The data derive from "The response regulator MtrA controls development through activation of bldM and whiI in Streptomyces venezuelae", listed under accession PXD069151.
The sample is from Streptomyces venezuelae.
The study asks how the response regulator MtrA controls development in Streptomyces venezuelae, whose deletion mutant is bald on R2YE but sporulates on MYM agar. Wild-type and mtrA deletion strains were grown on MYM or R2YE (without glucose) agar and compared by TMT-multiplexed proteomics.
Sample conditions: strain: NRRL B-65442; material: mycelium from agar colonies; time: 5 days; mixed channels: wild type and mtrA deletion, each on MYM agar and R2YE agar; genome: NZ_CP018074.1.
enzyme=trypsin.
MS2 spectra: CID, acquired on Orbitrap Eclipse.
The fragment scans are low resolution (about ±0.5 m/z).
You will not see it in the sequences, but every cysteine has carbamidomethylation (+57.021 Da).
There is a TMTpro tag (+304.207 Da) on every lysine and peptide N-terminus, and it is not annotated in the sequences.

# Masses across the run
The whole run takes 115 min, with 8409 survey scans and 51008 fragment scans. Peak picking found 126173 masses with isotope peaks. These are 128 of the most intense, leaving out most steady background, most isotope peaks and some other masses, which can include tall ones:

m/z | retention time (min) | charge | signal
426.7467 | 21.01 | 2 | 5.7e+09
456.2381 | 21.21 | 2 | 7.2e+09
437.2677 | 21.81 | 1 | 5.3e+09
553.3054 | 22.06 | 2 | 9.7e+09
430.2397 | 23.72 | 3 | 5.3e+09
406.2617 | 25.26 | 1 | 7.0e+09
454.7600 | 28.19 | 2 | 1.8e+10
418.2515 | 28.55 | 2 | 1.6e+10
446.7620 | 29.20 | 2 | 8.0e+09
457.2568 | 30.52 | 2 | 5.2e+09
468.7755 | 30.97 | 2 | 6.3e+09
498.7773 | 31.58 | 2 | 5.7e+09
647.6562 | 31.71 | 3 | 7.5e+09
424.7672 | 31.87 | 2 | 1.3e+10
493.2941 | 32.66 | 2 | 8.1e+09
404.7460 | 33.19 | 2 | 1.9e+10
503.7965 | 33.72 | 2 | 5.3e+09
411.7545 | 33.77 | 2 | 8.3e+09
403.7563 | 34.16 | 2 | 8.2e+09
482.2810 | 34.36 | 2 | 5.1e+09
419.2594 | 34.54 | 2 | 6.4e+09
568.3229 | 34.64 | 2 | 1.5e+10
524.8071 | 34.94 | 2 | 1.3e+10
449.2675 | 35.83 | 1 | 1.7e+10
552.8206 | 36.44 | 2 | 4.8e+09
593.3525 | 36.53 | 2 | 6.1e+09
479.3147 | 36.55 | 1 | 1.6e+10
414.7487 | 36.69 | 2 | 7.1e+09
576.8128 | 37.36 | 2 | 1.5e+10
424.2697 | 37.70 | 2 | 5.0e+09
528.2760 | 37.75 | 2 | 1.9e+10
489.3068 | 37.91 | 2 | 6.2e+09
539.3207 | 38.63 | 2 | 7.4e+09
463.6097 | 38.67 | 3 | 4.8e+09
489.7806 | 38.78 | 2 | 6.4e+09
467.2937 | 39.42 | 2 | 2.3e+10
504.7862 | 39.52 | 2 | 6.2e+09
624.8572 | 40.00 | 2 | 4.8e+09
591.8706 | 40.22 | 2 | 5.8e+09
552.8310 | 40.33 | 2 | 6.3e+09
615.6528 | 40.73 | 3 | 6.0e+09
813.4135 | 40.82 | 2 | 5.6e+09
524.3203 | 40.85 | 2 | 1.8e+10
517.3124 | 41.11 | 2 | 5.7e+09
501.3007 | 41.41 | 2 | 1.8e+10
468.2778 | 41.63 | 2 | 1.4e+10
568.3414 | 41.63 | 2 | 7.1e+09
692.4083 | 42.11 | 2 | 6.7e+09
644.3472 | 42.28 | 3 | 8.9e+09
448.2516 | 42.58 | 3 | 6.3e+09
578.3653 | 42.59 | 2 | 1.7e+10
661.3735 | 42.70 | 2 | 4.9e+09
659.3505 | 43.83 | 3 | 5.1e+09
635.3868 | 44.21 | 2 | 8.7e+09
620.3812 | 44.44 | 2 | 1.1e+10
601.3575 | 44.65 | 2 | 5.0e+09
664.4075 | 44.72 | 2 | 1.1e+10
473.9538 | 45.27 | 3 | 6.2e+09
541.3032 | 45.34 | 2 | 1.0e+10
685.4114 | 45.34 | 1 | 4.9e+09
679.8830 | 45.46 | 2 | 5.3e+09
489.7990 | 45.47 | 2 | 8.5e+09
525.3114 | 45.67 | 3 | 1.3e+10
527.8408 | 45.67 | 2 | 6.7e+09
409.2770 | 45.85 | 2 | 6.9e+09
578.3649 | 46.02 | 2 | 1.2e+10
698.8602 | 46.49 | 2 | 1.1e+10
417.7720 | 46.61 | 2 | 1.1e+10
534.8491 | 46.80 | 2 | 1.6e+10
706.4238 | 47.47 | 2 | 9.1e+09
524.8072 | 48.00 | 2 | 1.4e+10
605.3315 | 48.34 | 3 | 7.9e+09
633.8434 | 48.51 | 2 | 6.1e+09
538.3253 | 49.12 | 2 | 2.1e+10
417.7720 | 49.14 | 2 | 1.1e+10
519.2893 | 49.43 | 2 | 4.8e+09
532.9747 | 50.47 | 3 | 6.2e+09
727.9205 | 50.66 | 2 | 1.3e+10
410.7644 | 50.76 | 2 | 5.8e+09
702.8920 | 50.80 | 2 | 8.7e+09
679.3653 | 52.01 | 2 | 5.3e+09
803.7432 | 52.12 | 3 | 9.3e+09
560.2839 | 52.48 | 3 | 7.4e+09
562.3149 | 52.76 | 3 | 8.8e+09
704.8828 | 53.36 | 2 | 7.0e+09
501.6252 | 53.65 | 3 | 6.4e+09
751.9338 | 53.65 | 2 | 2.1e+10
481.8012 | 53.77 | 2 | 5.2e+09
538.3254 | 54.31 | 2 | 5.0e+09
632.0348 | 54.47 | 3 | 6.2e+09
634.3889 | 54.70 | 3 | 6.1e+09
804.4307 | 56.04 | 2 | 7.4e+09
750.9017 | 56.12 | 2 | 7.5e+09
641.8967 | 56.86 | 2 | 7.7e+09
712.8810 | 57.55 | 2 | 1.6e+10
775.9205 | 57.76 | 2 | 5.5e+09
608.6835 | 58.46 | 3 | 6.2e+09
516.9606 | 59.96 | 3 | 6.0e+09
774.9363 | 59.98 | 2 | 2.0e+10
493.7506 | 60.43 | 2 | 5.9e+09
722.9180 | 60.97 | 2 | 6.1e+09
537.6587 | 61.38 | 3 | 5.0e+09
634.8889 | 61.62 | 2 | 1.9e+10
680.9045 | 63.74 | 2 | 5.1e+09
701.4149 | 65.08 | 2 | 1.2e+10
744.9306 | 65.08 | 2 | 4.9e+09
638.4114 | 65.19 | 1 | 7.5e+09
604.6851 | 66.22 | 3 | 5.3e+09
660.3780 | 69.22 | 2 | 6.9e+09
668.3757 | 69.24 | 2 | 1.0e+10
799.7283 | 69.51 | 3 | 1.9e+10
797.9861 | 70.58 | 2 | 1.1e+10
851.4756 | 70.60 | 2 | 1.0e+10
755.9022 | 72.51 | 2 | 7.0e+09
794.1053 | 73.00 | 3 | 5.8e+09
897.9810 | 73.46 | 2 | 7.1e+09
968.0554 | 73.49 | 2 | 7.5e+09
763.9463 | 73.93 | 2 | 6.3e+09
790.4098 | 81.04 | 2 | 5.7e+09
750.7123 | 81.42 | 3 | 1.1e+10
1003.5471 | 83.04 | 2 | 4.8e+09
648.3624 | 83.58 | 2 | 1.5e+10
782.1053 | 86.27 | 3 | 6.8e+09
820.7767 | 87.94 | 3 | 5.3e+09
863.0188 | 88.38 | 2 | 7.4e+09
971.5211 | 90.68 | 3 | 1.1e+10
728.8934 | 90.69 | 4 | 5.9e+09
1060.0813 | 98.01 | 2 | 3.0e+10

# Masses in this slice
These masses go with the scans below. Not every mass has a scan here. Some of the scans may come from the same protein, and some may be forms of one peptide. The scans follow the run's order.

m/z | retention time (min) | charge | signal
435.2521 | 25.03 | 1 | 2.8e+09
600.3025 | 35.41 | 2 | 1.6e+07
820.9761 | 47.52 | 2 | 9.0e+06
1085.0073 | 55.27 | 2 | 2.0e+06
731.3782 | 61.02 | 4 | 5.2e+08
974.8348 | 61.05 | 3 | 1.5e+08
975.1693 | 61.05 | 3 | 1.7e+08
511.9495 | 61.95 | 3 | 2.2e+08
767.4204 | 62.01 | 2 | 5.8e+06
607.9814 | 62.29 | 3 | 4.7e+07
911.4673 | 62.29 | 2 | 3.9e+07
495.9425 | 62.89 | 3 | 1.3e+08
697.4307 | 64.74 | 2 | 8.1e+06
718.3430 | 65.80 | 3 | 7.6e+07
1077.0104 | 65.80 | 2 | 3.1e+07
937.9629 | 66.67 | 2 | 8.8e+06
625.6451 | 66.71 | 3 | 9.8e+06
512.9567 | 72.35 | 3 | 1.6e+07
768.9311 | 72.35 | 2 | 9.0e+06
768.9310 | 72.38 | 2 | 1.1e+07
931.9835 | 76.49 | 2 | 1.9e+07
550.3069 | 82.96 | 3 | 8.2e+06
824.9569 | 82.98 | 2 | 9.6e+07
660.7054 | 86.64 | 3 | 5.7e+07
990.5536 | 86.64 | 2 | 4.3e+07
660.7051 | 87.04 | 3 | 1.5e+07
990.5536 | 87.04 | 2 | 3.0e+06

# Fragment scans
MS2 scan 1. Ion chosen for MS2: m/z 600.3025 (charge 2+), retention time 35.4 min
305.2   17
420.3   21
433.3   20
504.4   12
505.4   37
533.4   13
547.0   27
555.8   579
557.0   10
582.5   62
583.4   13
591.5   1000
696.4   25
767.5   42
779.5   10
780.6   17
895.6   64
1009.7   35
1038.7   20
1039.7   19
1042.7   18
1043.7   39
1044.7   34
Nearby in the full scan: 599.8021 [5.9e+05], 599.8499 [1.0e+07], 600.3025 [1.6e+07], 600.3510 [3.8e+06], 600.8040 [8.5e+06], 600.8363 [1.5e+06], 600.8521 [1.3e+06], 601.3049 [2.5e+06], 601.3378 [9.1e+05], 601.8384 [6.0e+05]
Annotation:
y(3) +NTA: 305.2
y(4) +Q: 433.3
b(2) +NN: 533.4
b(3) +Y: 696.4
b(4) +A: 767.5
b(5) +Q: 895.6
b(6) +N: 1009.7
a(2): 505.4
parent-H2O 2+: 591.5
Match: NNYAQNTA (confidence 90%)
Source protein: NAD-glutamate dehydrogenase (DEJ46_24635, A0A5P2AWI4)

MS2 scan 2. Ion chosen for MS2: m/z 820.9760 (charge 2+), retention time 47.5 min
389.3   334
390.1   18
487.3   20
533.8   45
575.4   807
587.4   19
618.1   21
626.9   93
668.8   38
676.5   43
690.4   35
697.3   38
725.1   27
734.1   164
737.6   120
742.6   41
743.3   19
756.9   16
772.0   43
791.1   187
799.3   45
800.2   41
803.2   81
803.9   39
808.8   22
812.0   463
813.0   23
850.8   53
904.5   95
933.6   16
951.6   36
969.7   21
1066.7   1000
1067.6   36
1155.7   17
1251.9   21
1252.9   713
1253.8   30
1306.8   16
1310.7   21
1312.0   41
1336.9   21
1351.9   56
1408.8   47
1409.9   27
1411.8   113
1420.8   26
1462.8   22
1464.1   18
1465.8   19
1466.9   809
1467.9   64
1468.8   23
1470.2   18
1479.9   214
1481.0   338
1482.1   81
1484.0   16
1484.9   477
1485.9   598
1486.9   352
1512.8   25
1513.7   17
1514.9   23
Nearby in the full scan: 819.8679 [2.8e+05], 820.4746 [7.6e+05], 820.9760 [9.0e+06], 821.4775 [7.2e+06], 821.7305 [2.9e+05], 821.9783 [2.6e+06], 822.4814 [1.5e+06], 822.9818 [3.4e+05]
Annotation:
y(3) +VDR: 389.3
y(5) +AD: 575.4
y(6) +D: 690.4
y(8) +LT: 904.5
b(1) +K: 737.6
b(2) +L: 850.8
b(3) +T: 951.6
b(4) +D: 1066.7
b(6) +AD: 1252.9
b(6) 2+: 626.9
b(7) +V: 1351.9
b(7) 2+: 676.5
b(8) +D: 1466.9
b(8) 2+: 734.1
y(4)-NH3: 487.3
parent-H2O 2+: 812.0
y(3) M+1: 390.1
b(4) M+1: 1067.6
b(6) M+1: 1253.8
b(8) M+1: 1467.9
Match: KLTDADVDR (confidence 99%)
Source protein: NAD-glutamate dehydrogenase (DEJ46_24635, A0A5P2AWI4)

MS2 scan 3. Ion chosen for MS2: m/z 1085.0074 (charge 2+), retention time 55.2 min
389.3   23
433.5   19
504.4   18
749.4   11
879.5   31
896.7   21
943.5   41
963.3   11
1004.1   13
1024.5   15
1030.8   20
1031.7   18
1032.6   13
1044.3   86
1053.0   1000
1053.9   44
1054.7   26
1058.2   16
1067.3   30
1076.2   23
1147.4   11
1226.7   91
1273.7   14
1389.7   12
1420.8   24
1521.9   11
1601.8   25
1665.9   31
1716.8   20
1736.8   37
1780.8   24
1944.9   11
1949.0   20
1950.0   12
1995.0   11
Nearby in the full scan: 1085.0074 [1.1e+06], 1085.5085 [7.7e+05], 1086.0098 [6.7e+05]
Annotation:
y(3) +TLR: 389.3
y(7): 943.5
y(10) +SQD: 1273.7
y(11) +F: 1420.8
y(15): 1736.8
b(6): 896.7
b(9) +SQD: 1226.7
b(10) +Y: 1389.7
b(13) +M(+15.99)ED: 1780.8
b(15) +TL: 1995.0
b(6)-NH3: 879.5
parent-H2O 2+: 1076.2
Match: QAGSTFSQDYM(+15.99)EDTLR (confidence 99%)
Source protein: a variant or close relative of NAD-glutamate dehydrogenase (DEJ46_24635, A0A5P2AWI4)

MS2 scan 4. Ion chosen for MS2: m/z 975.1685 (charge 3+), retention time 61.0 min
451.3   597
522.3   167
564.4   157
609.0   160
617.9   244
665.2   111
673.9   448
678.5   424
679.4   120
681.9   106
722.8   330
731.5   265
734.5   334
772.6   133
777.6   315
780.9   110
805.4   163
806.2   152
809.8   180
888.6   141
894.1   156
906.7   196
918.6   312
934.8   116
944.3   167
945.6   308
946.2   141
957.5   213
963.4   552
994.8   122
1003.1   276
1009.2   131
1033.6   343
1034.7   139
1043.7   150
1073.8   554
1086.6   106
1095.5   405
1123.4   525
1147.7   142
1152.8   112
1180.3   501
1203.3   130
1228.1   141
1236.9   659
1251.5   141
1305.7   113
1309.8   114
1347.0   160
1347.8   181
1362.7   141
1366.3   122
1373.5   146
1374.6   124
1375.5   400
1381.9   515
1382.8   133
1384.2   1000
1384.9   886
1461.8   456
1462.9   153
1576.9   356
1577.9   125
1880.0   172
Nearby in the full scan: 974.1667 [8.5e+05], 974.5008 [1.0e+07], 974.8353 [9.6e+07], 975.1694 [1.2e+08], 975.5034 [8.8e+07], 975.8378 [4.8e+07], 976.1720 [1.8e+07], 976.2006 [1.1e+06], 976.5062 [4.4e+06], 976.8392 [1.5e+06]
Annotation:
y(1) +K: 451.3
y(3) +NI: 678.5
y(4) +V: 777.6
y(5) +E: 906.7
y(6) +H: 1043.7
y(6) 2+: 522.3
y(9) 2+ +TSD: 673.9
y(11) 2+ +VD: 780.9
y(12) 2+ +G: 809.8
y(15) 2+ +NSA: 945.6
y(16) 2+ +D: 1003.1
y(18) 2+ +AI: 1095.5
y(19) 2+ +D: 1152.8
y(20) 2+ +T: 1203.3
b(4): 734.5
b(5) +A: 805.4
b(6) +I: 918.6
b(7) +D: 1033.6
b(8) +N: 1147.7
b(9) 2+ +S: 617.9
b(10) +A: 1305.7
b(11) +G: 1362.7
b(11) 2+: 681.9
b(13) +VD: 1576.9
b(16) +TSD: 1880.0
b(17) 2+ +H: 1009.2
b(18) 2+ +E: 1073.8
b(19) 2+ +V: 1123.4
b(20) 2+ +N: 1180.3
b(21) 2+ +I: 1236.9
b(12) 2+ or y(10) 2+: 731.5
y(14) 2+ or y(5)-H2O: 888.6
y(10) or b(12): 1461.8
y(3) M+1: 679.4
b(7) M+1: 1034.7
b(13) M+1: 1577.9
Match: VNTDAIDNSAGVDTSDHEVNIK selected as M+1 (confidence 99%)
Source protein: NAD-glutamate dehydrogenase (DEJ46_24635, A0A5P2AWI4)

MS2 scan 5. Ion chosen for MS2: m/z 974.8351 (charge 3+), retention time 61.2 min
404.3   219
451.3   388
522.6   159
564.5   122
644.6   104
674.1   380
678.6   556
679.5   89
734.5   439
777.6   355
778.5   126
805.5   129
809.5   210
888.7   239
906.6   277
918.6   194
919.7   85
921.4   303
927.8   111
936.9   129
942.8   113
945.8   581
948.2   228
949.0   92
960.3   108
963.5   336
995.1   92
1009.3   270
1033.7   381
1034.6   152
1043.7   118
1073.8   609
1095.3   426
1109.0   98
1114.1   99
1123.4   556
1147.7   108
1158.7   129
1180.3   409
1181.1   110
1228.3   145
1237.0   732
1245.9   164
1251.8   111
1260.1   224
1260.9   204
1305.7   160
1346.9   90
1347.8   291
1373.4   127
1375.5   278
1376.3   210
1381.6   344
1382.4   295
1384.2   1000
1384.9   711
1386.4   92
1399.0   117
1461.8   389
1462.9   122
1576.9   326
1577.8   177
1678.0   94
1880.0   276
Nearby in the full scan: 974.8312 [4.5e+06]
Annotation:
y(1) +K: 451.3
y(2) +I: 564.5
y(3) +N: 678.6
y(4) +V: 777.6
y(5) +E: 906.6
y(6) +H: 1043.7
y(6) 2+: 522.6
y(7) +D: 1158.7
y(9) +TS: 1346.9
y(9) 2+: 674.1
y(12) 2+ +GVD: 809.5
y(14) 2+ +SA: 888.7
y(15) 2+ +N: 945.8
y(18) 2+ +AID: 1095.3
y(21) 2+ +NTD: 1260.1
b(1) +V: 404.3
b(4) +NTD: 734.5
b(5) +A: 805.5
b(6) +I: 918.6
b(7) +D: 1033.7
b(8) +N: 1147.7
b(10) +SA: 1305.7
b(13) +GVD: 1576.9
b(14) +T: 1678.0
b(16) +SD: 1880.0
b(17) 2+ +H: 1009.3
b(18) 2+ +E: 1073.8
b(19) 2+ +V: 1123.4
b(20) 2+ +N: 1180.3
b(21) 2+ +I: 1237.0
b(19)-H2O 2+: 1114.1
y(10) or b(12): 1461.8
y(3) M+1: 679.5
y(4) M+1: 778.5
b(6) M+1: 919.7
b(7) M+1: 1034.6
b(13) M+1: 1577.8
Match: VNTDAIDNSAGVDTSDHEVNIK (confidence 99%)
Source protein: NAD-glutamate dehydrogenase (DEJ46_24635, A0A5P2AWI4)

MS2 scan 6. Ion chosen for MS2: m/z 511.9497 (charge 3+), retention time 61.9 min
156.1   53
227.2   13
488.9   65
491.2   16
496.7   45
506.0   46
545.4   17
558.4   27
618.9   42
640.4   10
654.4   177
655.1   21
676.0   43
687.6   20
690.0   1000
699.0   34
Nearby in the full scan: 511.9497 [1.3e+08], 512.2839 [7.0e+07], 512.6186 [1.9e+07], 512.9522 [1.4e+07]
Annotation:
y(1) +H: 156.1
y(2) +A: 227.2
b(6) 2+: 488.9
b(8) 2+ +LF: 618.9
b(9) 2+ +A: 654.4
b(10) 2+ +A: 690.0
parent-H2O 3+: 506.0
Match: ASIREDLFAAH (confidence 99%)
Source protein: NAD-glutamate dehydrogenase (DEJ46_24635, A0A5P2AWI4)

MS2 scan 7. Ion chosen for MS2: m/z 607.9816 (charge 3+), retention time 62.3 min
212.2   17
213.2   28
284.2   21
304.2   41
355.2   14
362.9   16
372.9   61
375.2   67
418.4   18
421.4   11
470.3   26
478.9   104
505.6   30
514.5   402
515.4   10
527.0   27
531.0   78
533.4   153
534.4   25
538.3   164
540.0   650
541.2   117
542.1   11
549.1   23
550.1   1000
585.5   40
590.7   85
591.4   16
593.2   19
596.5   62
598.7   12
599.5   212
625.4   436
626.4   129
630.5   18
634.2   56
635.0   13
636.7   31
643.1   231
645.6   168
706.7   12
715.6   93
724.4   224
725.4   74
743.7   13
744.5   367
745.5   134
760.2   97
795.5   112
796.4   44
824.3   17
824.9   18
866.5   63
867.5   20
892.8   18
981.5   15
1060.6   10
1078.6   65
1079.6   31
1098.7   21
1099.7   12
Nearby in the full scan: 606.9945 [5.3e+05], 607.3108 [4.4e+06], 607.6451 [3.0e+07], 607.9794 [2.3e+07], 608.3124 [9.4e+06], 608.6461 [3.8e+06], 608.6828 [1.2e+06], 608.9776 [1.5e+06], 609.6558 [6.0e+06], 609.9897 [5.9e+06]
Annotation:
y(2) +ER: 304.2
y(3) +A: 375.2
y(4) +Y: 538.3
y(5) +S: 625.4
y(6) +V: 724.4
y(7) +A: 795.5
y(8) +A: 866.5
y(9) +D: 981.5
y(10) +P: 1078.6
y(10) 2+: 540.0
y(12) 2+ +PN: 645.6
b(2) +ID: 533.4
b(3) +P: 630.5
b(4) +N: 744.5
b(6) 2+ +PD: 478.9
b(7) 2+ +A: 514.5
b(8) +A: 1098.7
b(8) 2+: 550.1
b(9) 2+ +V: 599.5
b(10) 2+ +S: 643.1
b(12) 2+ +YA: 760.2
y(10)-H2O 2+: 531.0
b(9)-H2O 2+: 590.7
b(11)-H2O 2+: 715.6
b(2) M+1: 534.4
y(5) M+1: 626.4
y(6) M+1: 725.4
b(4) M+1: 745.5
y(7) M+1: 796.4
y(8) M+1: 867.5
y(10) M+1: 1079.6
b(8) M+1: 1099.7
Match: IDPNPDAAVSYAER (confidence 99%)
Source protein: NAD-glutamate dehydrogenase (DEJ46_24635, A0A5P2AWI4)

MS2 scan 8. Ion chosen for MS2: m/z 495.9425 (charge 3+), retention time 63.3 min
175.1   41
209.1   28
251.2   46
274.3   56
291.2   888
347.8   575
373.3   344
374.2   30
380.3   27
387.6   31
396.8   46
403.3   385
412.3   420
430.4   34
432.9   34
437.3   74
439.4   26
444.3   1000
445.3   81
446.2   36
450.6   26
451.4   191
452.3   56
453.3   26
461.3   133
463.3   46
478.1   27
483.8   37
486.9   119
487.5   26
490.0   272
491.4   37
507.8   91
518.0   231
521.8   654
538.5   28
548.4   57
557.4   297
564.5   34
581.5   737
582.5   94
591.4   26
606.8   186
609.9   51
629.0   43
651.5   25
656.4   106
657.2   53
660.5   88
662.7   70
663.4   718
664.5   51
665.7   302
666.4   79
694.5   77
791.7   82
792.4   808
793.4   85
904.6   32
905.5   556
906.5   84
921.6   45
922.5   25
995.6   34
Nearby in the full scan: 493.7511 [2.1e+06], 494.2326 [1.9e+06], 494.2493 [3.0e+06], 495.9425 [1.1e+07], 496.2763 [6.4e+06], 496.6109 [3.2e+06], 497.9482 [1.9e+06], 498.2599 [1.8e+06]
Annotation:
y(1) +R: 175.1
y(2) +V: 274.3
y(3) +V: 373.3
y(4) +A: 444.3
y(5) +H: 581.5
y(5) 2+: 291.2
y(6) +I: 694.5
y(6) 2+: 347.8
y(7) 2+ +E: 412.3
y(9) +GD: 995.6
b(1) +W: 491.4
b(2) +G: 548.4
b(3) +D: 663.4
b(4) +E: 792.4
b(5) +I: 905.5
b(6) 2+ +H: 521.8
b(7) 2+ +A: 557.4
b(8) 2+ +V: 606.8
b(9) 2+ +V: 656.4
a(1): 463.3
y(3) M+1: 374.2
y(4) M+1: 445.3
y(5) M+1: 582.5
b(3) M+1: 664.5
b(4) M+1: 793.4
b(5) M+1: 906.5
Match: WGDEIHAVVR (confidence 99%)
Source protein: Glutamine--fructose-6-phosphate aminotransferase [isomerizing] (glmS, A0A5P2AQ86)

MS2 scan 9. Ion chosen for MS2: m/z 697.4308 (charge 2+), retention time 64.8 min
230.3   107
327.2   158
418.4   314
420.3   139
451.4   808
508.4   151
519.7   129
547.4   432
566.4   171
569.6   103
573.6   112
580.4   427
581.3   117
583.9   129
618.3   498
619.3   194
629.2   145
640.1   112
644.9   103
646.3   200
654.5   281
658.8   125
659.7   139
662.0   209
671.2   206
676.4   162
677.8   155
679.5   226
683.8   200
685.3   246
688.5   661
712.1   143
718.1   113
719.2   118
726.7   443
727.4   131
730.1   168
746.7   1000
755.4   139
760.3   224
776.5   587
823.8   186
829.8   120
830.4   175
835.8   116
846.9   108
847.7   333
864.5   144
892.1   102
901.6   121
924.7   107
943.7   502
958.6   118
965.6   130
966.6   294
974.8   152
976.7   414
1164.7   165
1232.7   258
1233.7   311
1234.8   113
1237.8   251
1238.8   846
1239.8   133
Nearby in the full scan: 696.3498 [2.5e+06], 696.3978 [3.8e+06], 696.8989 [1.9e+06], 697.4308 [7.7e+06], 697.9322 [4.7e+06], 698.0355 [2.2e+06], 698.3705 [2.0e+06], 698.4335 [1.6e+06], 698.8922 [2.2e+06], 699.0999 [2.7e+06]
Annotation:
y(1) +K: 451.4
y(2) +D: 566.4
y(3) +I: 679.5
y(4) +P: 776.5
y(5) +A: 847.7
y(6) +E: 976.7
b(1) +L: 418.4
b(2) +E: 547.4
b(3) +A: 618.3
b(6) +PID: 943.7
y(6)-H2O: 958.6
parent-H2O 2+: 688.5
b(3) M+1: 619.3
Match: LEAPIDK (confidence 90%)
Source protein: UDP-N-acetylglucosamine 1-carboxyvinyltransferase (DEJ46_09260, A0A5P2AMM8)

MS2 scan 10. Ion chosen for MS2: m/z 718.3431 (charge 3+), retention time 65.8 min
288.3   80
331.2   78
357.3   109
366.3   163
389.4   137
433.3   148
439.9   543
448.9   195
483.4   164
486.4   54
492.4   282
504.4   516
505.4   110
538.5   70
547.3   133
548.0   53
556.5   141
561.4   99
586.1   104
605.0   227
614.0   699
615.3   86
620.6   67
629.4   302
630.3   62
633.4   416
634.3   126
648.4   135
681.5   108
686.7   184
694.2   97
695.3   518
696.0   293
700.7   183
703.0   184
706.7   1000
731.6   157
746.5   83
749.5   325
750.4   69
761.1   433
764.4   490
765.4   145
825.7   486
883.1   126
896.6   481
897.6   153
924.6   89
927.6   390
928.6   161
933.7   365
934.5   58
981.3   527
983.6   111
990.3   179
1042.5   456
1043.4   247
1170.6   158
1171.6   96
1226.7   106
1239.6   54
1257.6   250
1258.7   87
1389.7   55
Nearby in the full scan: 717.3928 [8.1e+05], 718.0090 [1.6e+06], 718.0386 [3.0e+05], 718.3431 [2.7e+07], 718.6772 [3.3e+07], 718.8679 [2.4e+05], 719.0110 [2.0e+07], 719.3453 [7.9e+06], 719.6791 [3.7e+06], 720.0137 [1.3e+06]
Against scan 3, the neutral mass is about 15.99 Da lighter. Shared peaks include scan 3's b(6), b(9), b(10) and y(3). Moved by the same mass: that scan's y(7) to 927.6, y(10) to 1257.6.
Annotation:
y(2) +LR: 288.3
y(3) +T: 389.4
y(5) +ED: 633.4
y(6) +M: 764.4
y(7) +Y: 927.6
y(8) +D: 1042.5
y(9) +Q: 1170.6
y(9) 2+: 586.1
y(10) +S: 1257.6
y(10) 2+: 629.4
y(11) 2+ +F: 703.0
b(1) +Q: 433.3
b(3) +AG: 561.4
b(4) +S: 648.4
b(5) +T: 749.5
b(6) +F: 896.6
b(6) 2+: 448.9
b(7) +S: 983.6
b(7) 2+: 492.4
b(8) 2+ +Q: 556.5
b(9) +D: 1226.7
b(9) 2+: 614.0
b(10) +Y: 1389.7
b(10) 2+: 695.3
b(11) 2+ +M: 761.1
b(13) 2+ +ED: 883.1
b(14) 2+ +T: 933.7
b(15) 2+ +L: 990.3
y(5)-H2O: 615.3
y(6)-H2O: 746.5
y(10)-H2O: 1239.6
b(5)-H2O: 731.6
b(8)-H2O 2+: 547.3
b(9)-H2O 2+: 605.0
b(14)-H2O 2+: 924.6
y(4) or b(2): 504.4
y(14) 2+ or b(12) 2+: 825.7
y(5) M+1: 634.3
b(5) M+1: 750.4
y(6) M+1: 765.4
b(6) M+1: 897.6
y(7) M+1: 928.6
y(8) M+1: 1043.4
y(9) M+1: 1171.6
y(10) M+1: 1258.7
Match: QAGSTFSQDYMEDTLR (confidence 99%)
Source protein: a variant or close relative of NAD-glutamate dehydrogenase (DEJ46_24635, A0A5P2AWI4)

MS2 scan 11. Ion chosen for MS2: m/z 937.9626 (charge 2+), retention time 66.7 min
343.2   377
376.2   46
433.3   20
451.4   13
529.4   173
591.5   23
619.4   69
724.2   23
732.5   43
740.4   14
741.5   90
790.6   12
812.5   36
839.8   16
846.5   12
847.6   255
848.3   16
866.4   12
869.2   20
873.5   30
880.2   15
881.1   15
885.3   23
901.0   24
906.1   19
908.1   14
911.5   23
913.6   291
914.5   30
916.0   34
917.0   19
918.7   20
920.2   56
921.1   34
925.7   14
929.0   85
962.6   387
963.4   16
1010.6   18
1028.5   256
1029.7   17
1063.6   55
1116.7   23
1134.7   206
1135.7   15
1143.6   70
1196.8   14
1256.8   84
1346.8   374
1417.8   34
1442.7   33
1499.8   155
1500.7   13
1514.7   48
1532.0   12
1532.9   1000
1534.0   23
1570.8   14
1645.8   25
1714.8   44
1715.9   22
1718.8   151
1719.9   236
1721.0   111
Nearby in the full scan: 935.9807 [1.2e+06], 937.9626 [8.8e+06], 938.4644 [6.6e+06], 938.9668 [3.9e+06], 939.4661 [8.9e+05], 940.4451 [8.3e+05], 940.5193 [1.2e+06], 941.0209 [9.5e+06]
Annotation:
y(3) +PAR: 343.2
y(5) +AD: 529.4
y(7) +PD: 741.5
y(8) +A: 812.5
y(9) +T: 913.6
y(10) +D: 1028.5
y(11) +D: 1143.6
y(12) +L: 1256.8
y(13) +W: 1442.7
y(14) +G: 1499.8
b(1) +A: 376.2
b(3) +GW: 619.4
b(4) +L: 732.5
b(5) +D: 847.6
b(6) +D: 962.6
b(7) +T: 1063.6
b(8) +A: 1134.7
b(10) +PD: 1346.8
b(11) +A: 1417.8
b(12) +D: 1532.9
b(8)-H2O: 1116.7
b(12)-H2O: 1514.7
a(3): 591.5
parent-H2O 2+: 929.0
y(9) M+1: 914.5
b(6) M+1: 963.4
y(10) M+1: 1029.7
b(8) M+1: 1135.7
y(14) M+1: 1500.7
b(12) M+1: 1534.0
Match: AGWLDDTAPDADPAR (confidence 99%)
Source protein: Chromosome segregation ATPase (DEJ48_33230, A0A5P2C4S1)

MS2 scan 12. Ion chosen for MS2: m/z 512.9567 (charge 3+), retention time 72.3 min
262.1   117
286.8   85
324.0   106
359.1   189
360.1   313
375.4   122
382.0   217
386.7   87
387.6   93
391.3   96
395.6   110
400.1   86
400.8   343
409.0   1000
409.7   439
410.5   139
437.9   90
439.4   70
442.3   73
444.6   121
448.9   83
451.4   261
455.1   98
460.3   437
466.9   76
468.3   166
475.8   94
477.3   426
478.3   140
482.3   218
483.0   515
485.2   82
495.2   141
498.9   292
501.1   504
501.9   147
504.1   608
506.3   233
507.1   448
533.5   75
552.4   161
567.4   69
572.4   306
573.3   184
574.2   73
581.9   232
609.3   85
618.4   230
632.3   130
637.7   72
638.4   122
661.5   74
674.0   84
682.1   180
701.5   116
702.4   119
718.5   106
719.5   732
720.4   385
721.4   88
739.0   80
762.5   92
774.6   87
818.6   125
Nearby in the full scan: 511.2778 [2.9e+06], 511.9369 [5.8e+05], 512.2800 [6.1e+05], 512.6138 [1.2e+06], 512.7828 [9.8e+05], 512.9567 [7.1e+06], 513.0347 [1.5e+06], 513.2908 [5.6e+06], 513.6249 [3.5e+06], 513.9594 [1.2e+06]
Annotation:
y(2) +SR: 262.1
y(3) +L: 375.4
y(4) +E: 504.1
y(5) +N: 618.4
y(6) 2+ +T: 360.1
b(3) +LVD: 632.3
b(6) 2+ +SVT: 460.3
b(8) 2+ +NE: 581.9
b(9) 2+ +L: 638.4
b(10) 2+ +S: 682.1
b(5)-H2O 2+ or y(7)-H2O 2+: 400.8
y(7) 2+ or b(5) 2+: 409.7
y(6) or b(4): 719.5
b(5) or y(7): 818.6
parent-H2O 3+: 507.1
Match: LVDSVTNELSR (confidence 99%)
Source protein: NAD-glutamate dehydrogenase (DEJ46_24635, A0A5P2AWI4)

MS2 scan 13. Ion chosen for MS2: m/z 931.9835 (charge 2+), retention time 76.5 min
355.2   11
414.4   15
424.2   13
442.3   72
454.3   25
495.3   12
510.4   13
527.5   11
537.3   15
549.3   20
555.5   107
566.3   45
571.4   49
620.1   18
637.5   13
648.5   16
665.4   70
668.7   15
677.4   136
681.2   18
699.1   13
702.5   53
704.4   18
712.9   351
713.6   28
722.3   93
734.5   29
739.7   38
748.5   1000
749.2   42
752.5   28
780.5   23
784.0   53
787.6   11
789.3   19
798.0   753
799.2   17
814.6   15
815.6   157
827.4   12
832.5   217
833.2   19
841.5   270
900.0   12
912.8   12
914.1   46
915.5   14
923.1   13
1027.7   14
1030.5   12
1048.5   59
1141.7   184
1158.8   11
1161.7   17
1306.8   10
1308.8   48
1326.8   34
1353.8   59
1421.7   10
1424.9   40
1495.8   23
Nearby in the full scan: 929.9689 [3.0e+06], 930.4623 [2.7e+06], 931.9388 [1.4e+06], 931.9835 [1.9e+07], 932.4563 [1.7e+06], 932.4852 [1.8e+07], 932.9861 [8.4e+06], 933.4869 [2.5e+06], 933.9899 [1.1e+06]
Annotation:
y(7): 722.3
y(10) +DPN: 1048.5
y(12) +FI: 1308.8
b(1) +H: 442.3
b(2) +I: 555.5
b(3) +F: 702.5
b(4) +I: 815.6
b(7) +DPN: 1141.7
b(7) 2+: 571.4
b(9) +PD: 1353.8
b(9) 2+: 677.4
b(10) +A: 1424.9
b(10) 2+: 712.9
b(11) +A: 1495.8
b(11) 2+: 748.5
b(12) 2+ +V: 798.0
b(13) 2+ +S: 841.5
b(13)-H2O 2+: 832.5
Match: HIFIDPNPDAAVSY (confidence 99%)
Source protein: NAD-glutamate dehydrogenase (DEJ46_24635, A0A5P2AWI4)

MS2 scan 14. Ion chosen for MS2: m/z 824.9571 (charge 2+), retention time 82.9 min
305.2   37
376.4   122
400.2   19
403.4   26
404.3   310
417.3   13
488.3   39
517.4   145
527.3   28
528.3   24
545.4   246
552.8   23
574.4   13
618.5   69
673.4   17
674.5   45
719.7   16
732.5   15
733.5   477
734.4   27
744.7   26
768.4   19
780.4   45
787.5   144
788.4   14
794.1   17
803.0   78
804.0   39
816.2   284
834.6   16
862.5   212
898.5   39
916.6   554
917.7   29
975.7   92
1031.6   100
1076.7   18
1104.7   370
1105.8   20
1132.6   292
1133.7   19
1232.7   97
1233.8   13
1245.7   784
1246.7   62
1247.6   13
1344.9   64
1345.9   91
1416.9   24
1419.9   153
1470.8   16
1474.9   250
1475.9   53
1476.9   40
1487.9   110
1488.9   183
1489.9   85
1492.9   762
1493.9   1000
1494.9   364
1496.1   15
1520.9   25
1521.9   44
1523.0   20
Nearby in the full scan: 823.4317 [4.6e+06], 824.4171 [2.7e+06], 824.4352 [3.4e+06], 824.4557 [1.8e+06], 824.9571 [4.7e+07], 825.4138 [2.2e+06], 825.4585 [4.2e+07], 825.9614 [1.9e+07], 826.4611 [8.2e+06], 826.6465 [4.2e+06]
Annotation:
y(3) +LER: 417.3
y(4) +Q: 545.4
y(5) +E: 674.5
y(6) +L: 787.5
y(7) +E: 916.6
y(8) +D: 1031.6
y(9) +T: 1132.6
y(10) +L: 1245.7
b(1) +V: 404.3
b(2) +L: 517.4
b(3) +T: 618.5
b(4) +D: 733.5
b(5) +E: 862.5
b(6) +L: 975.7
b(7) +E: 1104.7
b(8) +Q: 1232.7
b(9) +L: 1345.9
b(10) +E: 1474.9
y(4)-H2O: 527.3
y(7)-H2O: 898.5
a(1): 376.4
parent-H2O 2+: 816.2
b(4) M+1: 734.4
y(6) M+1: 788.4
y(7) M+1: 917.7
b(7) M+1: 1105.8
y(9) M+1: 1133.7
b(8) M+1: 1233.8
y(10) M+1: 1246.7
b(10) M+1: 1475.9
Match: VLTDELEQLER (confidence 99%)
Source protein: Chromosome segregation ATPase (DEJ48_33230, A0A5P2C4S1)

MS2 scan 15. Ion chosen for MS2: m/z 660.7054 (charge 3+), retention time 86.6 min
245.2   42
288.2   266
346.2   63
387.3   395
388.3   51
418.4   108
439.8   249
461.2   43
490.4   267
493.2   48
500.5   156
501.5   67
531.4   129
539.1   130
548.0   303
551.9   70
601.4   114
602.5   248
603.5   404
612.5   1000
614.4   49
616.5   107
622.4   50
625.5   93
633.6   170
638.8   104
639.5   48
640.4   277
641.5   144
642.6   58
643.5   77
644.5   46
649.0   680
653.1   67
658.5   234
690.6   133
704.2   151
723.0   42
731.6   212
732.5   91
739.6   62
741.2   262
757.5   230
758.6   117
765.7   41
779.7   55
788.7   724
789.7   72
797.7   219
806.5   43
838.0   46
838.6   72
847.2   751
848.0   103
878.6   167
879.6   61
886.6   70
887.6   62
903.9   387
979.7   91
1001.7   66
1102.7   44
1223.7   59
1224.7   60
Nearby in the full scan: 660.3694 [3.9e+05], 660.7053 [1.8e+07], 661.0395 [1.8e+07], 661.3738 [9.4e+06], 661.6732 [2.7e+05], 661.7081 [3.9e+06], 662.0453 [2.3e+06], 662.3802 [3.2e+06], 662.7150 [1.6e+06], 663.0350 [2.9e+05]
Annotation:
y(2) +LR: 288.2
y(3) +V: 387.3
y(4) +L: 500.5
y(5) +T: 601.4
y(6) +G: 658.5
y(7) +V: 757.5
y(8) +E: 886.6
y(9) +D: 1001.7
y(10) +T: 1102.7
y(10) 2+: 551.9
y(11) 2+ +M(+15.99): 625.5
b(1) +I: 418.4
b(2) +L: 531.4
b(3) +A: 602.5
b(4) +E: 731.6
b(5) +M(+15.99): 878.6
b(5) 2+: 439.8
b(6) +T: 979.7
b(6) 2+: 490.4
b(7) 2+ +D: 548.0
b(8) +E: 1223.7
b(8) 2+: 612.5
b(10) 2+ +VG: 690.6
b(11) 2+ +T: 741.2
b(12) 2+ +L: 797.7
b(13) 2+ +V: 847.2
b(14) 2+ +L: 903.9
y(6)-H2O: 640.4
y(7)-H2O: 739.6
y(11)-H2O 2+: 616.5
b(7)-H2O 2+: 539.1
b(8)-H2O 2+: 603.5
b(12)-H2O 2+: 788.7
b(13)-H2O 2+: 838.0
y(3) M+1: 388.3
y(6)-H2O M+1: 641.5
b(4) M+1: 732.5
y(7) M+1: 758.6
b(5) M+1: 879.6
Match: ILAEM(+15.99)TDEVGTLVLR (confidence 99%)
Source protein: NAD-glutamate dehydrogenase (DEJ46_24635, A0A5P2AWI4)

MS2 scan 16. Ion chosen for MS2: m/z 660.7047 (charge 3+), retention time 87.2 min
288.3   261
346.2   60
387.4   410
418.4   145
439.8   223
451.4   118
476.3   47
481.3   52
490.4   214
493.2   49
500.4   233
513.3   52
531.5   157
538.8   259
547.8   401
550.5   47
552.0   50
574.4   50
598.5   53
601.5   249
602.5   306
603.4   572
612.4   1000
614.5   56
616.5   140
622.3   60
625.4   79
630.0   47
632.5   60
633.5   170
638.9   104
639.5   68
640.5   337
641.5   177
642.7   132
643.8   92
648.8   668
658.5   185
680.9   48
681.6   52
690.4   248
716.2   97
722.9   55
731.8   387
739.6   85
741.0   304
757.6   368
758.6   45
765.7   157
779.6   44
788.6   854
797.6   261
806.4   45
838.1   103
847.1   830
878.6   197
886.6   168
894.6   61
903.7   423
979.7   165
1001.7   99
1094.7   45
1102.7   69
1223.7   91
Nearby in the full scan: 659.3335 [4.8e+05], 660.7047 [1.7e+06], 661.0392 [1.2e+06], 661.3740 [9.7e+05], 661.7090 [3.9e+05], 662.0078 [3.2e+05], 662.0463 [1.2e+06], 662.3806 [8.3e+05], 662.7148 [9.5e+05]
The same precursor as scan 15. Recurring here: that scan's y(5), y(6), y(7), y(8), y(9), y(10), y(10) 2+ and y(11) 2+.
Annotation:
y(2) +LR: 288.3
y(3) +V: 387.4
y(4) +L: 500.4
y(5) +T: 601.5
y(6) +G: 658.5
y(7) +V: 757.6
y(8) +E: 886.6
y(9) +D: 1001.7
y(10) +T: 1102.7
y(10) 2+: 552.0
y(11) 2+ +M(+15.99): 625.4
b(1) +I: 418.4
b(2) +L: 531.5
b(3) +A: 602.5
b(5) +EM(+15.99): 878.6
b(5) 2+: 439.8
b(6) +T: 979.7
b(6) 2+: 490.4
b(7) +D: 1094.7
b(7) 2+: 547.8
b(8) +E: 1223.7
b(8) 2+: 612.4
b(11) 2+ +VGT: 741.0
b(12) 2+ +L: 797.6
b(13) 2+ +V: 847.1
b(14) 2+ +L: 903.7
y(6)-H2O: 640.5
y(11)-H2O 2+: 616.5
y(12)-H2O 2+: 680.9
b(7)-H2O 2+: 538.8
b(8)-H2O 2+: 603.4
b(12)-H2O 2+: 788.6
b(13)-H2O 2+: 838.1
b(14)-H2O 2+: 894.6
y(7) M+1: 758.6
Match: ILAEM(+15.99)TDEVGTLVLR (confidence 99%)
Source protein: NAD-glutamate dehydrogenase (DEJ46_24635, A0A5P2AWI4)

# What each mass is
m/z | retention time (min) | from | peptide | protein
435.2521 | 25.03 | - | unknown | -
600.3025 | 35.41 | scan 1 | NNYAQNTA | NAD-glutamate dehydrogenase (A0A5P2AWI4)
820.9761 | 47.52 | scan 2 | KLTDADVDR | NAD-glutamate dehydrogenase (A0A5P2AWI4)
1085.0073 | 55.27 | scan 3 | QAGSTFSQDYM(+15.99)EDTLR | a variant or close relative of NAD-glutamate dehydrogenase (A0A5P2AWI4)
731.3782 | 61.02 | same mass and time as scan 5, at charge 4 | VNTDAIDNSAGVDTSDHEVNIK | NAD-glutamate dehydrogenase (A0A5P2AWI4)
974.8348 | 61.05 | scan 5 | VNTDAIDNSAGVDTSDHEVNIK | NAD-glutamate dehydrogenase (A0A5P2AWI4)
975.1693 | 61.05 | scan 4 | VNTDAIDNSAGVDTSDHEVNIK selected as M+1 | NAD-glutamate dehydrogenase (A0A5P2AWI4)
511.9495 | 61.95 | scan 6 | ASIREDLFAAH | NAD-glutamate dehydrogenase (A0A5P2AWI4)
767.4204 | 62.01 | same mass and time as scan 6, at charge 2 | ASIREDLFAAH | NAD-glutamate dehydrogenase (A0A5P2AWI4)
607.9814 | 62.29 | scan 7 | IDPNPDAAVSYAER | NAD-glutamate dehydrogenase (A0A5P2AWI4)
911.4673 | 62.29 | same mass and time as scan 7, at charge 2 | IDPNPDAAVSYAER | NAD-glutamate dehydrogenase (A0A5P2AWI4)
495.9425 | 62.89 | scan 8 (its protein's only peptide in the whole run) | WGDEIHAVVR | glmS (rests on one peptide)
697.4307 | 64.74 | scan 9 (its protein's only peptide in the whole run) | LEAPIDK | UDP-N-acetylglucosamine 1-carboxyvinyltransferase (A0A5P2AMM8) (rests on one peptide)
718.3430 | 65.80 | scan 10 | QAGSTFSQDYMEDTLR | a variant or close relative of NAD-glutamate dehydrogenase (A0A5P2AWI4)
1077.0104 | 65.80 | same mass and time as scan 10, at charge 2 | QAGSTFSQDYMEDTLR | a variant or close relative of NAD-glutamate dehydrogenase (A0A5P2AWI4)
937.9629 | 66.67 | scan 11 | AGWLDDTAPDADPAR | Chromosome segregation ATPase (A0A5P2C4S1)
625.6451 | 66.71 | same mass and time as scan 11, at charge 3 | AGWLDDTAPDADPAR | Chromosome segregation ATPase (A0A5P2C4S1)
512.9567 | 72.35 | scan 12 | LVDSVTNELSR | NAD-glutamate dehydrogenase (A0A5P2AWI4)
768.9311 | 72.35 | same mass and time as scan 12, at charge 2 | LVDSVTNELSR | NAD-glutamate dehydrogenase (A0A5P2AWI4)
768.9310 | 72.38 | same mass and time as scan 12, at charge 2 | LVDSVTNELSR | NAD-glutamate dehydrogenase (A0A5P2AWI4)
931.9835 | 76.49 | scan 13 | HIFIDPNPDAAVSY | NAD-glutamate dehydrogenase (A0A5P2AWI4)
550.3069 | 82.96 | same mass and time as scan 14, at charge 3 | VLTDELEQLER | Chromosome segregation ATPase (A0A5P2C4S1)
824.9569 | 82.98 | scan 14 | VLTDELEQLER | Chromosome segregation ATPase (A0A5P2C4S1)
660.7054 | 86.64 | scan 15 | ILAEM(+15.99)TDEVGTLVLR | NAD-glutamate dehydrogenase (A0A5P2AWI4)
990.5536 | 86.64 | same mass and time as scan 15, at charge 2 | ILAEM(+15.99)TDEVGTLVLR | NAD-glutamate dehydrogenase (A0A5P2AWI4)
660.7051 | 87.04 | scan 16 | ILAEM(+15.99)TDEVGTLVLR | NAD-glutamate dehydrogenase (A0A5P2AWI4)
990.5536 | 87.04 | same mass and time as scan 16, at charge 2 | ILAEM(+15.99)TDEVGTLVLR | NAD-glutamate dehydrogenase (A0A5P2AWI4)

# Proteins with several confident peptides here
- Scans 1, 2, 3, 4, 5, 6, 7, 10, 12, 13, 15 and 16: 9 peptides of NAD-glutamate dehydrogenase (DEJ46_24635, A0A5P2AWI4) or of its close relatives.
- Scans 11 and 14: 2 peptides of Chromosome segregation ATPase (DEJ48_33230, A0A5P2C4S1). These scans cover residues 519-533 and 1277-1287 of its 1554 residues.